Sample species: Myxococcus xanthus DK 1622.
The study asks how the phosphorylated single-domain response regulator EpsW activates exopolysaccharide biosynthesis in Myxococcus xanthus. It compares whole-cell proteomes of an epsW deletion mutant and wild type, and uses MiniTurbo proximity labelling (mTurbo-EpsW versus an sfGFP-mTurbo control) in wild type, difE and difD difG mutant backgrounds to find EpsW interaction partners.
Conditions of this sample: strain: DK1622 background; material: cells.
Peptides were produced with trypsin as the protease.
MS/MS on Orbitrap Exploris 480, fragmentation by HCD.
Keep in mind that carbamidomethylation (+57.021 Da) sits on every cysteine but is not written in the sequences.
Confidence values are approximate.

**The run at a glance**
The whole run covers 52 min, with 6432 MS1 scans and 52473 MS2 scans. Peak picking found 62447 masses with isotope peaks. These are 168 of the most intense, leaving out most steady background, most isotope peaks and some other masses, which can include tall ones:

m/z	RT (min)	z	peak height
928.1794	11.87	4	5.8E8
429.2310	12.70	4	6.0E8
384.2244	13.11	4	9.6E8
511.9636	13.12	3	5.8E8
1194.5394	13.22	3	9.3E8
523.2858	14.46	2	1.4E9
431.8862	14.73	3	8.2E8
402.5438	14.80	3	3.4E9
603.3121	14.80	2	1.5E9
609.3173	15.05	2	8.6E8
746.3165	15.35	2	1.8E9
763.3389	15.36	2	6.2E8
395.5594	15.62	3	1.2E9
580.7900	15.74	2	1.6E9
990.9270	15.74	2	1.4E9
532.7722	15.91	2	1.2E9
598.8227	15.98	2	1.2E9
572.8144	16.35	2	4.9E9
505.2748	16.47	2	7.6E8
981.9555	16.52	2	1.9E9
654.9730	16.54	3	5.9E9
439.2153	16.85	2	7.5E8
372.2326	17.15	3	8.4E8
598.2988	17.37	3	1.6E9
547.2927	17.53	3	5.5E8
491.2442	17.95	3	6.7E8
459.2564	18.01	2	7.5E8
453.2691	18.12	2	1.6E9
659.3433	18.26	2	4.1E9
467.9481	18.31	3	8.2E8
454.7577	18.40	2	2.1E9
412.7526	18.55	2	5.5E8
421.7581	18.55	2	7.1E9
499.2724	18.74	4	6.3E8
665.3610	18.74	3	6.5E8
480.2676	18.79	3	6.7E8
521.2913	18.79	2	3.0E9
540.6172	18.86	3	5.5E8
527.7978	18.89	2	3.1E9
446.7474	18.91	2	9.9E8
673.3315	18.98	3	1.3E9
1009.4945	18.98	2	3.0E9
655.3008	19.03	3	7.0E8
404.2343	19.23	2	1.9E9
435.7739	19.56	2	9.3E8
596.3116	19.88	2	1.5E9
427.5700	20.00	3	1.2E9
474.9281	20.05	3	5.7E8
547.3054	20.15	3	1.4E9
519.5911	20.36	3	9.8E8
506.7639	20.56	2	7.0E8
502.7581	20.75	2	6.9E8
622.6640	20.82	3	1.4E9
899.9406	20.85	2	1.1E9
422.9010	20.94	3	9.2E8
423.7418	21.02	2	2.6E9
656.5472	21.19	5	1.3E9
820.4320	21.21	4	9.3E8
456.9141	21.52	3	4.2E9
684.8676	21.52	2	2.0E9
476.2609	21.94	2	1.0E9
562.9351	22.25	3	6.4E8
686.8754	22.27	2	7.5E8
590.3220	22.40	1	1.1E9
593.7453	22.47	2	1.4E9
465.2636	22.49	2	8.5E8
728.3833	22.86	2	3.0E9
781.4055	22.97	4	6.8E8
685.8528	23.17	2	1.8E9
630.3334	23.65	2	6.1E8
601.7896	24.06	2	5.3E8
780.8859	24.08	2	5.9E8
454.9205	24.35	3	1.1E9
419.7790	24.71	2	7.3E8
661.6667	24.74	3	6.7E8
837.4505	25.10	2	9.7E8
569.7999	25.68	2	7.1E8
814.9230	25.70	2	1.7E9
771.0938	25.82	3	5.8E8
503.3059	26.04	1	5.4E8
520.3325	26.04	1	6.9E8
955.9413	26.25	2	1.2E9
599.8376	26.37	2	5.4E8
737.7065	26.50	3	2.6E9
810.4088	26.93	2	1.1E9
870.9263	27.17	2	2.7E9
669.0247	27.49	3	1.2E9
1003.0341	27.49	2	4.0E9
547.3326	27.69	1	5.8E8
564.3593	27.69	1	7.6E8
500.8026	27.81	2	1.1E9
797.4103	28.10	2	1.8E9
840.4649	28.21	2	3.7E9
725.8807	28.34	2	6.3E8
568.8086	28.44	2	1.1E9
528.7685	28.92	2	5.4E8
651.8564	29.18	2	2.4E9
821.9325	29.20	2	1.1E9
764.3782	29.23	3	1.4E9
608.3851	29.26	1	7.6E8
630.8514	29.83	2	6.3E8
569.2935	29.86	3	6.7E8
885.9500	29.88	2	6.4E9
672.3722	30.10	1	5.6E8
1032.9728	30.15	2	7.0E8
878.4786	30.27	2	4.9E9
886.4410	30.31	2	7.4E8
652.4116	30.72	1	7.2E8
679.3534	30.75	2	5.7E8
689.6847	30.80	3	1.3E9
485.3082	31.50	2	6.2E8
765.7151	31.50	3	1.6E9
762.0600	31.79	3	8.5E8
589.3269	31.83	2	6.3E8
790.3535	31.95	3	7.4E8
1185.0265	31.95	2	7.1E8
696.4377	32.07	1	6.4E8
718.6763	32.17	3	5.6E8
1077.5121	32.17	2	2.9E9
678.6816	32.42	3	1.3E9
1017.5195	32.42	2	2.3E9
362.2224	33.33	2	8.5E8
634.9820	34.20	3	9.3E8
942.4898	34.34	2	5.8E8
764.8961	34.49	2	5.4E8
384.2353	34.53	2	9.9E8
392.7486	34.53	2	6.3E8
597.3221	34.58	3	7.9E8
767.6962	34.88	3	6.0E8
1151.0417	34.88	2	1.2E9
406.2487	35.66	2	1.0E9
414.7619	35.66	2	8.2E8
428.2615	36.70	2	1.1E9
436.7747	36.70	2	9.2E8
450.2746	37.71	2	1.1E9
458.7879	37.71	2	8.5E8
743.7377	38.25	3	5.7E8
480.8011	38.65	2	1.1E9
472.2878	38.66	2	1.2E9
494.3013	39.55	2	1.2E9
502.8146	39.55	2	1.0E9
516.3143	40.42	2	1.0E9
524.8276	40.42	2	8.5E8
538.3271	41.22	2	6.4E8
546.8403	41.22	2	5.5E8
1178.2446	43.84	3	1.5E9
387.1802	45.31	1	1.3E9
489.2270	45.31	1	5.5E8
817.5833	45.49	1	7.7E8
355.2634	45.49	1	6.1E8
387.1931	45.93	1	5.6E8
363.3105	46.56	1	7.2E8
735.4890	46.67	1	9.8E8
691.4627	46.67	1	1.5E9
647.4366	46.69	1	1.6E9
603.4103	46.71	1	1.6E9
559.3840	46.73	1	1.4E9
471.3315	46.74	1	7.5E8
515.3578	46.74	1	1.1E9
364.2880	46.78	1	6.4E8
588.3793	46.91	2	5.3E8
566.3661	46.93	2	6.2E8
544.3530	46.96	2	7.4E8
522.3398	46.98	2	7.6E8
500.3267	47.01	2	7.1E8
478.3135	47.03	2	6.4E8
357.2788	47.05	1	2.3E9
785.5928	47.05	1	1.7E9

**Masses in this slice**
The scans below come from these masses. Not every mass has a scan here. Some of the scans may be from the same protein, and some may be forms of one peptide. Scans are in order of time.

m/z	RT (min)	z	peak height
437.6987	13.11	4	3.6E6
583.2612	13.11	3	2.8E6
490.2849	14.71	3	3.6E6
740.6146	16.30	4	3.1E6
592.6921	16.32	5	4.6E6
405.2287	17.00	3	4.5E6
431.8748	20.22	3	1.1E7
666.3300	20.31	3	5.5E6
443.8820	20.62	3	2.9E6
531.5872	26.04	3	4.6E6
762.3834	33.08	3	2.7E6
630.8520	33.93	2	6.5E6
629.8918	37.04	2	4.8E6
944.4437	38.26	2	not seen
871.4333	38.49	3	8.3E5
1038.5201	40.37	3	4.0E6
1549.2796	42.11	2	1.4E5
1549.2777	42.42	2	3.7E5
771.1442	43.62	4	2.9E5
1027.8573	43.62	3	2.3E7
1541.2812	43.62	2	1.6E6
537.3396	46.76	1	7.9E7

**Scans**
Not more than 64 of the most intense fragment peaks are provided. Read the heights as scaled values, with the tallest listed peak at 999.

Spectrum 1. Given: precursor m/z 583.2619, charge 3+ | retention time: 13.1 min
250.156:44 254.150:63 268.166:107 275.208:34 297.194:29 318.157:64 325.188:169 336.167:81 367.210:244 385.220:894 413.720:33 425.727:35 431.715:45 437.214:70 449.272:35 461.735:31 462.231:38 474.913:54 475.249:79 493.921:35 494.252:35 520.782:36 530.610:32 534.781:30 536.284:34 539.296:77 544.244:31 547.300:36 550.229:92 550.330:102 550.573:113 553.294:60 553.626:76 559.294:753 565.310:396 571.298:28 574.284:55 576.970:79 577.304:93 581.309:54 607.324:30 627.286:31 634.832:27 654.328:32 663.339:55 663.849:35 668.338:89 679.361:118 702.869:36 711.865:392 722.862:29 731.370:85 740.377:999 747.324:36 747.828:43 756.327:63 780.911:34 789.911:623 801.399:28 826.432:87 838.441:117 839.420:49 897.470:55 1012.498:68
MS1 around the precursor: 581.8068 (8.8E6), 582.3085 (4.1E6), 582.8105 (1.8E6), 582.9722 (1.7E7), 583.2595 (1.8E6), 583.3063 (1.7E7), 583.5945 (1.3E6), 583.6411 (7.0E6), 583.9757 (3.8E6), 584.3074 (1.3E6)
Marked peaks:
| m/z | ion |
|---|---|
| 668.338 | y6 |
| 756.327 | y13^2 |
| 581.309 | y5 |
| 431.715 | y8^2 |
| 747.828 | y13-18^2+i |
| 747.324 | y13-18^2 |
| 627.286 | y11^2 |
Possible identities:
- VHEEFEDGHSGVSYR (confidence 90%)

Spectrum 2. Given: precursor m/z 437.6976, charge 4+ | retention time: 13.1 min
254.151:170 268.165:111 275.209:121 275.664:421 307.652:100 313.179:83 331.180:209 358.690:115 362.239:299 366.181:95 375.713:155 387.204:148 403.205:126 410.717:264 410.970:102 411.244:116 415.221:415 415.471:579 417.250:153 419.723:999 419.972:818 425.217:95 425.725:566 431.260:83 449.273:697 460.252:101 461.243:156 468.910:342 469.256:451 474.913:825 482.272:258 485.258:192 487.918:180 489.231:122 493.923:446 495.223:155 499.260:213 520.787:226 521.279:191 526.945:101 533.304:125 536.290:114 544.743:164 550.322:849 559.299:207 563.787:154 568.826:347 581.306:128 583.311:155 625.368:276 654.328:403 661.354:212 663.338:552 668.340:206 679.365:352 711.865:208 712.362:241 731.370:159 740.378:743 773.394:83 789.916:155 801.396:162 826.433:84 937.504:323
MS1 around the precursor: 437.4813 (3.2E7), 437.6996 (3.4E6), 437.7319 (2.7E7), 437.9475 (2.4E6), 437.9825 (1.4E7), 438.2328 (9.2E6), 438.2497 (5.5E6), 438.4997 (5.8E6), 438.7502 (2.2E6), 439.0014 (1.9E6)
Marked peaks:
| m/z | ion |
|---|---|
| 668.340 | y6 |
| 544.743 | y10-18^2 |
| 495.223 | b4 |
| 581.306 | y5 |
| 403.205 | y7^2 |
| 489.231 | y9^2 |
| 366.181 | b3 |
| 425.217 | y3 |
Possible identities:
- VHEEFEDGHSGVSYR (confidence 90%)
Likely also present: APVGPGGAKDAFETSSKK, 4+, precursor 437.48. Ions: y2 275.209, y4 449.273, b7 536.290, y5 550.322, y6 679.365, y7 826.433

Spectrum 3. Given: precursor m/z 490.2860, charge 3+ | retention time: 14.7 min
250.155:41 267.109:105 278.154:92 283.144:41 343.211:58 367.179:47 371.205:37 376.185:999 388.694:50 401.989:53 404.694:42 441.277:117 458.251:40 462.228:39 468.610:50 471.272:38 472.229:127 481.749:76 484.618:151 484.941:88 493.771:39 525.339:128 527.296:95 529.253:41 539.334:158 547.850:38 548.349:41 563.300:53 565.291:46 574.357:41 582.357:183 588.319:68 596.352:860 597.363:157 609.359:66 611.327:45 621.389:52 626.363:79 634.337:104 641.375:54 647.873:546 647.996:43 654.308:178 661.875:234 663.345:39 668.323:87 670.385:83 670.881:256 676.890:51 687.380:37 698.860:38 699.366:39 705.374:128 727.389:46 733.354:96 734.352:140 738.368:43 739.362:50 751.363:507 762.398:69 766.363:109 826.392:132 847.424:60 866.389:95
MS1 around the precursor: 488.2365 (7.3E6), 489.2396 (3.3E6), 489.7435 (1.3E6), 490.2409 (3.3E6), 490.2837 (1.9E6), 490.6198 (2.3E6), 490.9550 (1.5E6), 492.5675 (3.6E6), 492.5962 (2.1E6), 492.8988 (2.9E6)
Marked peaks:
| m/z | ion |
|---|---|
| 596.352 | b11^2 |
| 661.875 | b12^2 |
| 539.334 | b10^2 |
| 527.296 | b5 |
| 278.154 | y2 |
| 626.363 | b6 |
| 588.319 | y5 |
| 343.211 | a3 |
| 727.389 | y6-17 |
| 371.205 | b3 |
Possible identities:
- VRDGVVVRPVNMK (confidence 99%)

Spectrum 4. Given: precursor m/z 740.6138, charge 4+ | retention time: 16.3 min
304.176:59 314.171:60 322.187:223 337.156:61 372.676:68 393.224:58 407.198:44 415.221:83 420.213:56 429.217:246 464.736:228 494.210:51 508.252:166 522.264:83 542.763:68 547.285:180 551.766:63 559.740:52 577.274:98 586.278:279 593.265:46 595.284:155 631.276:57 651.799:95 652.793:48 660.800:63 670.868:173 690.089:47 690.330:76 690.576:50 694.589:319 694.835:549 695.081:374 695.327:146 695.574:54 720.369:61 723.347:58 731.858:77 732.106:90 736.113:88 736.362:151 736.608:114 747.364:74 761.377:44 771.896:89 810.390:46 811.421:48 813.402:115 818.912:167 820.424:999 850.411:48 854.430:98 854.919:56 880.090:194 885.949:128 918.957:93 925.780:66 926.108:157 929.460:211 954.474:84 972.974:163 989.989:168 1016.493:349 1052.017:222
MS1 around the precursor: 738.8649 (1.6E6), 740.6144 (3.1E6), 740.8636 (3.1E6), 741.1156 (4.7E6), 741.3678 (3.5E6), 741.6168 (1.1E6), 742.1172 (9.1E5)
Marked peaks:
| m/z | ion |
|---|---|
| 820.424 | y15^2 |
| 694.835 | y26^4+i |
| 695.081 | y26^4+2i |
| 1016.493 | y19^2 |
| 694.589 | y26^4 |
| 586.278 | b12-18^2 |
| 429.217 | b8^2 |
| 464.736 | b9^2 |
| 322.187 | b3 |
| 1052.017 | y20^2 |
| 929.460 | y17^2 |
| 880.090 | y25^3 |
| 547.285 | y15^3 |
| 670.868 | y12^2 |
| 508.252 | b10^2 |
| 972.974 | y18^2 |
| 926.108 | y26^3+i |
| 595.284 | b12^2 |
| 736.362 | precursor-17^4 |
| 695.327 | y26^4+3i |
| 885.949 | y16^2 |
| 813.402 | y23^3 |
| 736.608 | precursor-17^4+i |
| 651.799 | b13-18^2 |
| 771.896 | y14^2 |
| 736.113 | precursor-18^4 |
| 522.264 | b5 |
| 747.364 | y21^3 |
| 542.763 | b11-18^2 |
| 925.780 | y26^3 |
| 660.800 | b13^2 |
| 551.766 | b11^2 |
| 720.369 | b7 |
| 304.176 | b3-18 |
| 393.224 | b4 |
| 420.213 | b8-18^2 |
| 811.421 | y15-18^2 |
Possible identities:
- ALHAEPTHASSSMPSDVQVTPVRGEAER (confidence 90%)

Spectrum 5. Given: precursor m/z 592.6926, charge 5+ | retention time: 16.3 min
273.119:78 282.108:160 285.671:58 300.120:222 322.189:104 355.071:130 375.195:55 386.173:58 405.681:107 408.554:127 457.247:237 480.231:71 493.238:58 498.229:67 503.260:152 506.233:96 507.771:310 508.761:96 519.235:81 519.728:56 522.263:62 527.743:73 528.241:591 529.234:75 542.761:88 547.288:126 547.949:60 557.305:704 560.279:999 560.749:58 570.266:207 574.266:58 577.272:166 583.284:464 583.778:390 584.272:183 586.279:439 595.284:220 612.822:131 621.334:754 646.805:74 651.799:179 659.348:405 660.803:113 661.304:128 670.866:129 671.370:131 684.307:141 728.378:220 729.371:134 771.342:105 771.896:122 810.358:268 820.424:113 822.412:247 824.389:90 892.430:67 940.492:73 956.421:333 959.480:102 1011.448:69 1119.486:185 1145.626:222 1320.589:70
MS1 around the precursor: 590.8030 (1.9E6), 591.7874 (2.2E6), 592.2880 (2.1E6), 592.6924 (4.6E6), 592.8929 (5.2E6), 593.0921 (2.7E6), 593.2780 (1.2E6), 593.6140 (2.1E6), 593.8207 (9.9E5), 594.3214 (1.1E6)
The same neutral mass as scan 4, in a different charge state and at about the same time. The peaks in common include that scan's b3, b5, b12^2, b13^2, y12^2, y14^2, y15^2 and y15^3.
Marked peaks:
| m/z | ion |
|---|---|
| 621.334 | y11^2 |
| 557.305 | y10^2 |
| 586.279 | b12-18^2 |
| 507.771 | y9^2 |
| 810.358 | b16^2 |
| 457.247 | y8^2 |
| 300.120 | internal-PSD |
| 595.284 | b12^2 |
| 728.378 | y13^2 |
| 651.799 | b13-18^2 |
| 282.108 | internal-PSD-18 |
| 612.822 | y11-17^2 |
| 671.370 | y12^2+i |
| 670.866 | y12^2 |
| 661.304 | b13^2+i |
| 547.288 | y15^3 |
| 771.896 | y14^2 |
| 820.424 | y15^2 |
| 660.803 | b13^2 |
| 322.189 | b3 |
| 542.761 | b11-18^2 |
| 1320.589 | b13 |
| 522.263 | b5 |
| 375.195 | y3 |
Possible identities:
- ALHAEPTHASSSMPSDVQVTPVRGEAER (confidence 85%)
- none of these (confidence 15%)

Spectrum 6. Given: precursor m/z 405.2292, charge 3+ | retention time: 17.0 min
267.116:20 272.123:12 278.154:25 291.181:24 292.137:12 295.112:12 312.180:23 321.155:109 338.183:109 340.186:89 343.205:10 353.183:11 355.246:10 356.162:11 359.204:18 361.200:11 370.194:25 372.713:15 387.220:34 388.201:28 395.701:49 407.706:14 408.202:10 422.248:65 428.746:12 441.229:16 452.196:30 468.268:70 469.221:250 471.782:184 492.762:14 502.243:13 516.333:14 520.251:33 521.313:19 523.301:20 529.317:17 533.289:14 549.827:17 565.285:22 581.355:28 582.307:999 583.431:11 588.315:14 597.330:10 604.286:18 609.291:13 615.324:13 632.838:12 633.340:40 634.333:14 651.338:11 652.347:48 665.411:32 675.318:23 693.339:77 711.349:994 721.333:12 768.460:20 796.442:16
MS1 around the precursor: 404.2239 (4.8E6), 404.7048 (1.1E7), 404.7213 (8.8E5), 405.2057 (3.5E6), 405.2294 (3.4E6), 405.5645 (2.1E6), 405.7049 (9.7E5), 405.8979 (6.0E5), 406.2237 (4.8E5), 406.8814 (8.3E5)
Against scan 3, the neutral mass is about 255.17 Da lighter. The peaks in common include scan 3's y2 and y5. Shifted by that mass: that scan's b5 to 272.123 (b3 here).
Marked peaks:
| m/z | ion |
|---|---|
| 471.782 | y8^2 |
| 422.248 | y7^2 |
| 278.154 | y2 |
| 521.313 | y9^2 |
| 549.827 | y10^2 |
| 372.713 | y6^2 |
| 588.315 | y5 |
| 272.123 | b3 |
| 353.183 | b4-18 |
Possible identities:
- DGVVVRPVNMK (confidence 90%)

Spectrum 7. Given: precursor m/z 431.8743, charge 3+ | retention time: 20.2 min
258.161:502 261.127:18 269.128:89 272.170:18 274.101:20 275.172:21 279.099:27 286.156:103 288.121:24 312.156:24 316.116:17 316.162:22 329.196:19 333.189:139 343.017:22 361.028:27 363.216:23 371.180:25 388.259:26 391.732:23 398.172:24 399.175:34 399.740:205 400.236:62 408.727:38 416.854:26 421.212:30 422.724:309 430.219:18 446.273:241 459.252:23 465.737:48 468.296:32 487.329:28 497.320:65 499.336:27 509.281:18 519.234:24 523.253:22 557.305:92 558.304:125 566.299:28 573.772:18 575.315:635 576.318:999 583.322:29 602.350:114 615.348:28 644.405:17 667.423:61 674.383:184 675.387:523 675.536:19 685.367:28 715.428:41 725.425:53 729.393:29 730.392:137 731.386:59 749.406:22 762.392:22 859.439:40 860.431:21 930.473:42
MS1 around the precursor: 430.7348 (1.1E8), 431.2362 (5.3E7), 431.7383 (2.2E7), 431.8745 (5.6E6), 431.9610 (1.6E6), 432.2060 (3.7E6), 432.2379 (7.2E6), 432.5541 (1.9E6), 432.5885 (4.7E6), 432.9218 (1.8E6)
Marked peaks:
| m/z | ion |
|---|---|
| 730.392 | y6 |
| 465.737 | y8^2 |
| 930.473 | y8 |
| 859.439 | y7 |
| 468.296 | y4 |
| 421.212 | y7-18^2 |
| 583.322 | y5 |
| 566.299 | y5-17 |
| 523.253 | y9^2 |
| 573.772 | y10^2 |
| 430.219 | y7^2 |
Possible identities:
- FTDAEFDHLAK (confidence 90%)

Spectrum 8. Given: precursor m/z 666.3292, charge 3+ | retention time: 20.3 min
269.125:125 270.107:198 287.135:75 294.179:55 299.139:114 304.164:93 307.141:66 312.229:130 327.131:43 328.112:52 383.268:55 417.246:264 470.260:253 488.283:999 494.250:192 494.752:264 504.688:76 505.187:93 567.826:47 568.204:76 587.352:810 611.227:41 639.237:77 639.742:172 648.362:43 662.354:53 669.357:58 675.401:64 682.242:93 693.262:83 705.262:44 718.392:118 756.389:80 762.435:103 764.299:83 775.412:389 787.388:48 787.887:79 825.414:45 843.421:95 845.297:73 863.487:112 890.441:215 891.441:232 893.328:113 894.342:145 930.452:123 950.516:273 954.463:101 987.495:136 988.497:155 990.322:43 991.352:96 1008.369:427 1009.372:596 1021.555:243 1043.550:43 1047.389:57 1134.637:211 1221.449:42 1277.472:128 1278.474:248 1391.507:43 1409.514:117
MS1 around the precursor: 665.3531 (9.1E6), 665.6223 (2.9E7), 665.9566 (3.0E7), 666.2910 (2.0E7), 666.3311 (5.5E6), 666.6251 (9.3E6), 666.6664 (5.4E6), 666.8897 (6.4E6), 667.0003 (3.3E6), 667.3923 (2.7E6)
Marked peaks:
| m/z | ion |
|---|---|
| 470.260 | y4 |
| 930.452 | y9 |
| 954.463 | b8 |
| 843.421 | y8 |
| 756.389 | y7 |
| 669.357 | y6 |
| 662.354 | b6 |
| 825.414 | b7 |
Possible identities:
- AKDLYAYELSSSAQPPEK (confidence 90%)
Likely also present: YYNHDAEDPDGMVALER, 3+, precursor 665.62. Ions: y2 304.164, y3 417.246, y4 488.283, y5 587.352, b5 693.262, y6 718.392, b6 764.299, y7 775.412, y8 890.441, y9 987.495, b8 1008.369, b11 1277.472

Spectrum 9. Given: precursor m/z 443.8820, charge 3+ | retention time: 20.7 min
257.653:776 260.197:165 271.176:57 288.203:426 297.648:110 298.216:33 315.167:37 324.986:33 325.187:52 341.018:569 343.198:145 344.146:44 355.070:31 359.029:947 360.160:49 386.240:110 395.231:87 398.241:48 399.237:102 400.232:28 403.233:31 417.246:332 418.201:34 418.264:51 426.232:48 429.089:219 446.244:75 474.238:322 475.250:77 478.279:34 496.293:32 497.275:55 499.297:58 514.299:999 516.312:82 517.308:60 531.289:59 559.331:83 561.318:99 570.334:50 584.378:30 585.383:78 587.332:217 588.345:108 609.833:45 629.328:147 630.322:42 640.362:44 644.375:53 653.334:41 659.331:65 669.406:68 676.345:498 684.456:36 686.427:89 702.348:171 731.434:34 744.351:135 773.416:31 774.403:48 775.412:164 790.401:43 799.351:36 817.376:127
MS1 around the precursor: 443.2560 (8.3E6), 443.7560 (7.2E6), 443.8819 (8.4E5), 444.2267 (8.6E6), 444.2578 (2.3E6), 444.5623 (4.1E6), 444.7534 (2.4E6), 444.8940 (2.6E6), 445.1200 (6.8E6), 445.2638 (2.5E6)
Marked peaks:
| m/z | ion |
|---|---|
| 659.331 | y5 |
Possible identities:
- AGGVEAWHAEFR (confidence 60%)
- none of these (confidence 40%)

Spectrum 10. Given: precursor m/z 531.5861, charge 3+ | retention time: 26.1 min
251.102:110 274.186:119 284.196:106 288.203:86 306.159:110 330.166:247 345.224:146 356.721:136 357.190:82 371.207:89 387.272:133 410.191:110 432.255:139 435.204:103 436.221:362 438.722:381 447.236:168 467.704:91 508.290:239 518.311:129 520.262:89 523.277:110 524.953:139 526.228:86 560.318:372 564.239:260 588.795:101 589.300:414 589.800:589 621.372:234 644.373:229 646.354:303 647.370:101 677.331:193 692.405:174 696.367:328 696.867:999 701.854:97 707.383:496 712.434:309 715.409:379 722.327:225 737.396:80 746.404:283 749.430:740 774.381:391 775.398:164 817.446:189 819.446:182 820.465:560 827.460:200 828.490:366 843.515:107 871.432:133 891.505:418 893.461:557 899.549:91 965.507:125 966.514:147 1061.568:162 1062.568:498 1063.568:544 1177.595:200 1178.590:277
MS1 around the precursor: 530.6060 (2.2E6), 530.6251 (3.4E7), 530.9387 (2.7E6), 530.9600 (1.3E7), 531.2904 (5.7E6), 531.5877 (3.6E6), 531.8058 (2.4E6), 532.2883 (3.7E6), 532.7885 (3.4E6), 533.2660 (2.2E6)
Marked peaks:
| m/z | ion |
|---|---|
| 774.381 | y6 |
| 436.221 | y7^2 |
| 564.239 | y4 |
| 330.166 | y5-18^2 |
| 722.327 | b6 |
| 677.331 | y5 |
| 871.432 | y7 |
| 410.191 | b7^2 |
| 435.204 | y3 |
Possible identities:
- SDPHWVPPLEMER (confidence 90%)

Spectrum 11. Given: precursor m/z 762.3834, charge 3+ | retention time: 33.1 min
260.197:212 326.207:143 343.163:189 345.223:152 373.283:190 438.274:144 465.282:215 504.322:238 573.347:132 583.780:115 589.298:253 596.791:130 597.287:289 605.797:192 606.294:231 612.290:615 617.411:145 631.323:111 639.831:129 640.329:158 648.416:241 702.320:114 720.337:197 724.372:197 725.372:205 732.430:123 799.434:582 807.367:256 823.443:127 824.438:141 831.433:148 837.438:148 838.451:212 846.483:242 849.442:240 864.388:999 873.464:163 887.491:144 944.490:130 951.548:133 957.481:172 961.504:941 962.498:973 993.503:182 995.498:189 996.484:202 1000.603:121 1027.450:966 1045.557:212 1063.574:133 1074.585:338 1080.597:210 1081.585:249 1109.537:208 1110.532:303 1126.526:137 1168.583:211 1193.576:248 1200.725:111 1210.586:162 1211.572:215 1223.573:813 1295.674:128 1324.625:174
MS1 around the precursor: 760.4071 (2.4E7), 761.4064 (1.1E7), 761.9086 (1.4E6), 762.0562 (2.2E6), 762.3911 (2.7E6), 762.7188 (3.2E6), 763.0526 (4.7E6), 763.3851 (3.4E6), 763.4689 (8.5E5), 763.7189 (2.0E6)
Marked peaks:
| m/z | ion |
|---|---|
| 799.434 | y7 |
| 1168.583 | b11 |
| 996.484 | b18-17^2 |
| 957.481 | y16^2 |
Possible identities:
- ADIADAVNRLEWMPEPSLTR selected as M+1 (confidence 55%)
- none of these (confidence 45%)

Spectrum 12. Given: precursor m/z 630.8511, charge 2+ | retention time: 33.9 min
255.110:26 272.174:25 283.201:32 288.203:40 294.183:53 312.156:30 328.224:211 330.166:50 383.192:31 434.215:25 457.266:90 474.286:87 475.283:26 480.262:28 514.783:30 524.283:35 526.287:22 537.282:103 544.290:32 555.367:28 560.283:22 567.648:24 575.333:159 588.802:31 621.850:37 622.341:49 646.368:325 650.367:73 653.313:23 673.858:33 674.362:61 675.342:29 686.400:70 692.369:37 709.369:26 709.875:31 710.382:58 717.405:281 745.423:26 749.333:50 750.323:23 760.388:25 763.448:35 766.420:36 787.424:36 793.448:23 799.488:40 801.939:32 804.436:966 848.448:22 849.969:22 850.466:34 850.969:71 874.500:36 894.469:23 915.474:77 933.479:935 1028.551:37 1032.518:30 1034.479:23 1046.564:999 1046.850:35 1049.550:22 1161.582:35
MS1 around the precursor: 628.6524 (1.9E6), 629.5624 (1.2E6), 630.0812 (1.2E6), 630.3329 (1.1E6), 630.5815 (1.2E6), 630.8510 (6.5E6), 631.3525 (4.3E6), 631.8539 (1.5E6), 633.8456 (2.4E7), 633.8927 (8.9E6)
Marked peaks:
| m/z | ion |
|---|---|
| 1046.564 | y9 |
| 804.436 | y7 |
| 933.479 | y8 |
| 646.368 | y5 |
| 717.405 | y6 |
| 328.224 | b3 |
| 575.333 | y4 |
| 457.266 | b4 |
| 474.286 | y3 |
| 915.474 | y8-18 |
| 330.166 | internal-LES |
| 622.341 | precursor-17^2 |
| 288.203 | y2 |
| 621.850 | precursor-18^2 |
| 1028.551 | y9-18 |
| 787.424 | b8 |
| 312.156 | internal-LES-18 |
| 514.783 | y9-18^2 |
| 526.287 | b5-18 |
Possible identities:
- TLLESAATWLR (confidence 99%)

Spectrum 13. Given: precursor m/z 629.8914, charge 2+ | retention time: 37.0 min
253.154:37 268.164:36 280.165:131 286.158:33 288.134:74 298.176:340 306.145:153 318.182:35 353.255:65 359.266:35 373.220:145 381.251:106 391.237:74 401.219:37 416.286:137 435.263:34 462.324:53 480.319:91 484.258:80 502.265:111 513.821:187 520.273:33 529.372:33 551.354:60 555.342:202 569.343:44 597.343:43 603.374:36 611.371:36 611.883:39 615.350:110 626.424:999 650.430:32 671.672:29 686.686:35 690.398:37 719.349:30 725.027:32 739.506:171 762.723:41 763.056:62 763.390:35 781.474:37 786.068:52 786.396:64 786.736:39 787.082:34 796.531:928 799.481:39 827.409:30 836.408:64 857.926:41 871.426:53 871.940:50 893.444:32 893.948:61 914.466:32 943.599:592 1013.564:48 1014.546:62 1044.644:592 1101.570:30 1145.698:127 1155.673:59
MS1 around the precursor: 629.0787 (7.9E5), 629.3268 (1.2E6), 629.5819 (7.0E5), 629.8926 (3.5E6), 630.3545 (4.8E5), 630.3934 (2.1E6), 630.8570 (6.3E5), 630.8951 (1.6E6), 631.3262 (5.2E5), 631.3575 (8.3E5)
Marked peaks:
| m/z | ion |
|---|---|
| 626.424 | y6 |
| 796.531 | y8 |
| 1044.644 | y10 |
| 943.599 | y9 |
| 298.176 | b3-18 |
| 513.821 | y10-18^2 |
| 739.506 | y7 |
| 306.145 | internal-TFG |
| 416.286 | y4 |
| 1145.698 | y11 |
| 502.265 | b5-18 |
| 615.350 | b6-18 |
| 381.251 | internal-GLPI |
| 480.319 | internal-PIGLV |
| 288.134 | internal-TFG-18 |
| 268.164 | internal-GLP |
| 318.182 | internal-FGL |
| 359.266 | y3 |
| 529.372 | y5 |
| 520.273 | b5 |
Possible identities:
- LTTFGLPIGLVK (confidence 99%)

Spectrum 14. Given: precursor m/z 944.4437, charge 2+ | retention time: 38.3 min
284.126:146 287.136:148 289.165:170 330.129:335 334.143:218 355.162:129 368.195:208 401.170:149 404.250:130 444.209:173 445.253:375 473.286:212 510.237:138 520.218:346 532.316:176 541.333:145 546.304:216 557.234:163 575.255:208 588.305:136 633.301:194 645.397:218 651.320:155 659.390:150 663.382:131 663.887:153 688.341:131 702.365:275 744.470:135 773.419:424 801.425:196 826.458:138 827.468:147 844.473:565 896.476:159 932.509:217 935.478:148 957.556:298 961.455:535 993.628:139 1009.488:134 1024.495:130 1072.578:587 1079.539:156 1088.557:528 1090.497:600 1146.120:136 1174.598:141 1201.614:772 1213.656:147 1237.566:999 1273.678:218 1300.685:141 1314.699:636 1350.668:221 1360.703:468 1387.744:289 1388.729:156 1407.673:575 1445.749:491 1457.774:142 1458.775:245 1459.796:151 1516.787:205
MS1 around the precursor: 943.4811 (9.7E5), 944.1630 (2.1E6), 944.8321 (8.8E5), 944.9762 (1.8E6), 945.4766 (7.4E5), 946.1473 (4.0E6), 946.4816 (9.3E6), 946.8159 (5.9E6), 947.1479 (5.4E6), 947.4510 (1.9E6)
Marked peaks:
| m/z | ion |
|---|---|
| 1237.566 | y11 |
| 1090.497 | y10 |
| 1407.673 | y13 |
| 961.455 | y9 |
| 520.218 | b5-18 |
| 702.365 | y7 |
| 1350.668 | y12 |
| 334.143 | b3 |
| 473.286 | y5 |
| 801.425 | y8 |
| 633.301 | b6-18 |
| 651.320 | b6 |
| 588.305 | y6 |
Possible identities:
- EGFFGLFECVNDAGVAR (confidence 90%)
Likely also present: AATEAMLEDLANLTGVNR, 2+, precursor 944.97. Ions: y2 289.165, b5 444.209, y4 445.253, y5 546.304, b6 575.255, y6 659.390, b7 688.341, y8 844.473, y9 957.556, y10 1072.578, y12 1314.699, y13 1445.749, y14 1516.787

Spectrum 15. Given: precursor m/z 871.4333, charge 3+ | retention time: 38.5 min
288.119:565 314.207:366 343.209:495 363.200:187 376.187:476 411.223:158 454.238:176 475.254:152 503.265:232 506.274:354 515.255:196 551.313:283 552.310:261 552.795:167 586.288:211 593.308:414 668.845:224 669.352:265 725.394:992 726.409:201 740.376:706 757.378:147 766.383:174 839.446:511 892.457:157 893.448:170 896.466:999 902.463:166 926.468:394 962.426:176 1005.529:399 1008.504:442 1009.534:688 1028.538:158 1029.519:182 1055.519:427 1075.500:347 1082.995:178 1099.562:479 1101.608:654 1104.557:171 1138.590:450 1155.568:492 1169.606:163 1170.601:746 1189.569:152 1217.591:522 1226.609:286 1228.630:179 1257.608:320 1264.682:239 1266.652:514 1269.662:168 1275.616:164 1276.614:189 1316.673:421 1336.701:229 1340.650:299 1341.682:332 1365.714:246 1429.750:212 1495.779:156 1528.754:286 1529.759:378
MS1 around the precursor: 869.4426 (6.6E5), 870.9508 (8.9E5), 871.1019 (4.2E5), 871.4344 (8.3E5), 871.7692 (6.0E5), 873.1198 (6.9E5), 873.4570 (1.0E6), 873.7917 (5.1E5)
Marked peaks:
| m/z | ion |
|---|---|
| 725.394 | y7 |
| 839.446 | y8 |
| 343.209 | y3 |
| 1055.519 | y10 |
| 926.468 | y9 |
| 314.207 | internal-LLS |
| 1075.500 | b10 |
| 1257.608 | b12-18 |
| 669.352 | y13^2+i |
| 1336.701 | y13 |
| 668.845 | y13^2 |
| 515.255 | y5 |
| 1276.614 | b12+i |
| 363.200 | y7^2 |
| 962.426 | b9 |
| 1275.616 | b12 |
| 411.223 | y8-18^2 |
Possible identities:
- MN(deam)GLLESSELLSPALESNPLGDPAR selected as M+1 (confidence 90%)

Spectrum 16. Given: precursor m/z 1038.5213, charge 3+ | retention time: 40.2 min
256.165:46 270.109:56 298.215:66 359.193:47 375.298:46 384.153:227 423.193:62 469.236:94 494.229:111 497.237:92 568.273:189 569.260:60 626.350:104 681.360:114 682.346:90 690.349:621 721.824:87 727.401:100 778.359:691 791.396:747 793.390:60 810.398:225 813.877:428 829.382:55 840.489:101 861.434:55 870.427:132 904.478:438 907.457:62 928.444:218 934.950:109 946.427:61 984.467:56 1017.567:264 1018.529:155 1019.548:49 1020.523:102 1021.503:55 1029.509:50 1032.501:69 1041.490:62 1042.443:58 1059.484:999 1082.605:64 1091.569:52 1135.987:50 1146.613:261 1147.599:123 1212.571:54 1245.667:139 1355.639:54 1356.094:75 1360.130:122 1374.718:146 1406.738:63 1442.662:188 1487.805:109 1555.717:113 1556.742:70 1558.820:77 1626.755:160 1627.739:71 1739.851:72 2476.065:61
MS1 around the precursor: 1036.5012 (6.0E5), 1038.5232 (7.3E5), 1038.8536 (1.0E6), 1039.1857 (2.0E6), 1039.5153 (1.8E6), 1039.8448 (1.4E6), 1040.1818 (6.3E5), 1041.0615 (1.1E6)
Marked peaks:
| m/z | ion |
|---|---|
| 1059.484 | b9 |
| 791.396 | y7 |
| 690.349 | y6 |
| 904.478 | y8 |
| 1017.567 | y9 |
| 1146.613 | y10 |
| 384.153 | internal-PGDN |
| 928.444 | b8 |
| 568.273 | internal-PGDNIA |
| 1626.755 | b15 |
| 1374.718 | y12 |
| 1245.667 | y11 |
| 1555.717 | b14 |
| 494.229 | y4 |
| 1487.805 | y13 |
| 626.350 | y6-64 |
| 840.489 | y8-64 |
| 727.401 | y7-64 |
| 497.237 | internal-PGDNI |
| 682.346 | b6 |
| 1558.820 | y14 |
| 1739.851 | b16 |
| 1032.501 | precursor-18^3 |
| 298.215 | internal-IAI |
| 1082.605 | y10-64 |
| 423.193 | y3 |
| 1041.490 | b9-18 |
| 569.260 | internal-PENVE |
| 1042.443 | b9-17 |
| 270.109 | internal-PGD |
| 829.382 | b7 |
| 359.193 | y3-64 |
Possible identities:
- LPENVEM(ox)VMPGDNIAIEVELITPVAM(ox)EK (confidence 95%)

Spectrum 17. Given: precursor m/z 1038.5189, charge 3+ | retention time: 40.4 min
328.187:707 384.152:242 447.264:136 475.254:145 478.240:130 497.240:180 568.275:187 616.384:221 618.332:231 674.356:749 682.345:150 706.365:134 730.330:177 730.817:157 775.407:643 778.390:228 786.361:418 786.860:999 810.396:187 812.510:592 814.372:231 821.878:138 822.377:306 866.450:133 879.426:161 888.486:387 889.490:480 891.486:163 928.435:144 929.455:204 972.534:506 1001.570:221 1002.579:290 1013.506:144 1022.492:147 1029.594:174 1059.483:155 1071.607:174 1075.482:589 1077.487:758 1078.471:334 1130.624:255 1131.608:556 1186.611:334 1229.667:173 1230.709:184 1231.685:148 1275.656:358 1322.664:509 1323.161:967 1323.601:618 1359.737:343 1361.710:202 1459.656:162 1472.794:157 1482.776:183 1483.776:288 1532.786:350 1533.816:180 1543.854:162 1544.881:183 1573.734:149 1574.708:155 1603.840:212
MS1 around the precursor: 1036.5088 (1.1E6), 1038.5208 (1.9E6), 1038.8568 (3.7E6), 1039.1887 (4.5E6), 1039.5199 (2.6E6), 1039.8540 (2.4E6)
Marked peaks:
| m/z | ion |
|---|---|
| 674.356 | y6 |
| 775.407 | y7 |
| 1075.482 | b9 |
| 888.486 | y8 |
| 1130.624 | y10 |
| 1001.570 | y9 |
| 1229.667 | y11 |
| 682.345 | b6 |
| 928.435 | b8 |
| 478.240 | y4 |
Possible identities:
- LPENVEM(ox)VM(ox)PGDNIAIEVELITPVAMEK (confidence 90%)

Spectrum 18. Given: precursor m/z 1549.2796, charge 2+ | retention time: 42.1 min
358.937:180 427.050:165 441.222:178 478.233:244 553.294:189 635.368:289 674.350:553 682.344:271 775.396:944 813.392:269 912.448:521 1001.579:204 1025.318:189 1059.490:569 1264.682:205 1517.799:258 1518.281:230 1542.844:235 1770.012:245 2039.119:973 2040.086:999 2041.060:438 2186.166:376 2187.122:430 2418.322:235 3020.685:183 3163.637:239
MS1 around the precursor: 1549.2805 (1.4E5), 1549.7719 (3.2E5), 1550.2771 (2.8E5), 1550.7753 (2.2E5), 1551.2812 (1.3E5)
Relative to scan 17, this peptide measures about 15.99 Da lighter. Recurring here: scan 17's b6, y4, y6, y7 and y9. Shifted by that mass: scan 17's b8 to 912.448, b9 to 1059.490.
Marked peaks:
| m/z | ion |
|---|---|
| 775.396 | y7 |
| 1059.490 | b9 |
| 674.350 | y6 |
| 912.448 | b8 |
| 682.344 | b6 |
| 813.392 | b7 |
| 478.233 | y4 |
| 1542.844 | y14 |
| 1001.579 | y9 |
| 553.294 | b5 |
Possible identities:
- LPENVEMVM(ox)PGDNIAIEVELITPVAMEK (confidence 90%)

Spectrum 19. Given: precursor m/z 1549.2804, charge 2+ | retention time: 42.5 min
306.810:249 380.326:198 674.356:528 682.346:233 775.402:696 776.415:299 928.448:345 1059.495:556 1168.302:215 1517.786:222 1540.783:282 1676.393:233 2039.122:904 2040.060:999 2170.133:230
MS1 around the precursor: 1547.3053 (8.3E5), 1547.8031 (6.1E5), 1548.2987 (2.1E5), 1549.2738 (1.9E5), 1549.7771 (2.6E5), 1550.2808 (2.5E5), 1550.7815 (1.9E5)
The same precursor as scan 18 and at about the same time. A modification may sit on another residue here, which would move the fragments between the two sites. Recurring here: that scan's b6, b9, y6 and y7.
Marked peaks:
| m/z | ion |
|---|---|
| 2039.122 | y19 |
| 775.402 | y7 |
| 1059.495 | b9 |
| 674.356 | y6 |
| 928.448 | b8 |
| 1540.783 | precursor-17^2 |
| 682.346 | b6 |
| 2170.133 | y20 |
Possible identities:
- LPENVEM(ox)VMPGDNIAIEVELITPVAMEK (confidence 60%)
- none of these (confidence 40%)

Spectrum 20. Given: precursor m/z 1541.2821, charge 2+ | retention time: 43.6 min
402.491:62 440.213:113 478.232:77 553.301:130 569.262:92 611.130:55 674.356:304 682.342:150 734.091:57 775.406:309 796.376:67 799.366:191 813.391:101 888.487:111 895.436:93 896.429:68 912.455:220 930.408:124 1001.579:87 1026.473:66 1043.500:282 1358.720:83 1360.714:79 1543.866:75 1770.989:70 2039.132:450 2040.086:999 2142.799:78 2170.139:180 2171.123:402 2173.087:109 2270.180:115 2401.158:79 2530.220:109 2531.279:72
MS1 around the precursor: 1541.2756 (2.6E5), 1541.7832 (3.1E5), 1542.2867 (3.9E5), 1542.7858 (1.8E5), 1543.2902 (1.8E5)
Relative to scan 18, the neutral mass is about 16.00 Da lighter. The peaks in common include that scan's b5, b6, b7, b8, y4, y6, y7 and y9. Shifted by that mass: scan 18's b9 to 1043.500.
Marked peaks:
| m/z | ion |
|---|---|
| 775.406 | y7 |
| 674.356 | y6 |
| 1043.500 | b9 |
| 912.455 | b8 |
| 2170.139 | y20 |
| 682.342 | b6 |
| 553.301 | b5 |
| 440.213 | internal-PENV |
| 888.487 | y8 |
| 813.391 | b7 |
| 895.436 | b8-17 |
| 569.262 | internal-PENVE |
| 1001.579 | y9 |
| 1358.720 | y12 |
| 478.232 | y4 |
| 1026.473 | b9-17 |
Possible identities:
- LPENVEMVMPGDNIAIEVELITPVAMEK (confidence 90%)

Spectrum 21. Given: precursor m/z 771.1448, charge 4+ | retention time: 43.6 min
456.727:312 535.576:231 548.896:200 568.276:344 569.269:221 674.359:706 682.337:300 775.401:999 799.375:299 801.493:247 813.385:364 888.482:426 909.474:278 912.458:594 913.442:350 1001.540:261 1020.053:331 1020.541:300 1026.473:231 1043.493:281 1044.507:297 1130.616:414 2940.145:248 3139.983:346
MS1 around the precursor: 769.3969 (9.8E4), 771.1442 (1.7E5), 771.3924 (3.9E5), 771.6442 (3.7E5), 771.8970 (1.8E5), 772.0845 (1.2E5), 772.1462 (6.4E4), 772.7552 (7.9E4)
The same neutral mass as scan 20, at another charge and at about the same time. Recurring here: that scan's b6, b7, b8, b9, y6, y7 and y8.
Marked peaks:
| m/z | ion |
|---|---|
| 775.401 | y7 |
| 674.359 | y6 |
| 912.458 | b8 |
| 888.482 | y8 |
| 1130.616 | y10 |
| 813.385 | b7 |
| 568.276 | internal-PGDNIA |
| 1020.053 | y19^2 |
| 682.337 | b6 |
| 1043.493 | b9 |
| 1026.473 | b9-17 |
Possible identities:
- LPENVEMVMPGDNIAIEVELITPVAMEK (confidence 90%)

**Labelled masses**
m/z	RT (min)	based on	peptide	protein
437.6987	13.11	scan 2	VHEEFEDGHSGVSYR	Esterase (Q1D458)
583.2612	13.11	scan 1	VHEEFEDGHSGVSYR	Esterase (Q1D458)
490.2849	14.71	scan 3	VRDGVVVRPVNMK	N-acetyltransferase domain-containing protein (Q1D5Z4)
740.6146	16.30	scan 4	ALHAEPTHASSSMPSDVQVTPVRGEAER	N-acetyltransferase domain-containing protein (Q1D5Z4)
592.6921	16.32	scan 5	ALHAEPTHASSSMPSDVQVTPVRGEAER	N-acetyltransferase domain-containing protein (Q1D5Z4)
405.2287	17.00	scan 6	DGVVVRPVNMK	N-acetyltransferase domain-containing protein (Q1D5Z4)
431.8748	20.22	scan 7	FTDAEFDHLAK	N-acetyltransferase domain-containing protein (Q1D5Z4)
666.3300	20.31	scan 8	AKDLYAYELSSSAQPPEK	N-acetyltransferase domain-containing protein (Q1D5Z4)
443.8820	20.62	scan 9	AGGVEAWHAEFR (uncertain)	Esterase (Q1D458), if the peptide is right
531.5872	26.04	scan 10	SDPHWVPPLEMER	N-acetyltransferase domain-containing protein (Q1D5Z4)
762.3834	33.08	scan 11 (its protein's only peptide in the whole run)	ADIADAVNRLEWMPEPSLTR selected as M+1 (uncertain)	Tetratricopeptide repeat/ClpX C4-type zinc finger protein (Q1D4N2), if the peptide is right (rests on one peptide)
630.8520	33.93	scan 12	TLLESAATWLR	N-acetyltransferase domain-containing protein (Q1D5Z4)
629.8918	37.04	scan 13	LTTFGLPIGLVK	N-acetyltransferase domain-containing protein (Q1D5Z4)
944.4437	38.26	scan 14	EGFFGLFECVNDAGVAR	N-acetyltransferase domain-containing protein (Q1D5Z4)
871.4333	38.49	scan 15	MN(deam)GLLESSELLSPALESNPLGDPAR selected as M+1	Esterase (Q1D458)
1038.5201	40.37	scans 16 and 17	LPENVEM(ox)VMPGDNIAIEVELITPVAM(ox)EK	tuf1 (or a close relative)
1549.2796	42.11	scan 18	LPENVEMVM(ox)PGDNIAIEVELITPVAMEK	tuf1 (or a close relative)
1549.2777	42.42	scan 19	LPENVEM(ox)VMPGDNIAIEVELITPVAMEK (uncertain)	tuf1 (or a close relative), if the peptide is right
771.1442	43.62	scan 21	LPENVEMVMPGDNIAIEVELITPVAMEK	tuf1 (or a close relative)
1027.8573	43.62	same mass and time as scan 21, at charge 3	LPENVEMVMPGDNIAIEVELITPVAMEK	tuf1 (or a close relative)
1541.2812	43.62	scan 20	LPENVEMVMPGDNIAIEVELITPVAMEK	tuf1 (or a close relative)
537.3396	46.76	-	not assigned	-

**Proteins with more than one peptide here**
- Scans 1, 2 and 15: 2 peptides of Esterase (MXAN_4392, Q1D458). These scans cover residues 1-25 and 306-320 of its 335 residues. Scan 9 may belong here too.
- Scans 3, 4, 5, 6, 7, 8, 10, 12, 13 and 14: 9 peptides of N-acetyltransferase domain-containing protein (MXAN_3747, Q1D5Z4). These scans cover residues 2-29, 42-54, 102-129, 182-199, 209-221, 247-257 and 298-309 of its 390 residues.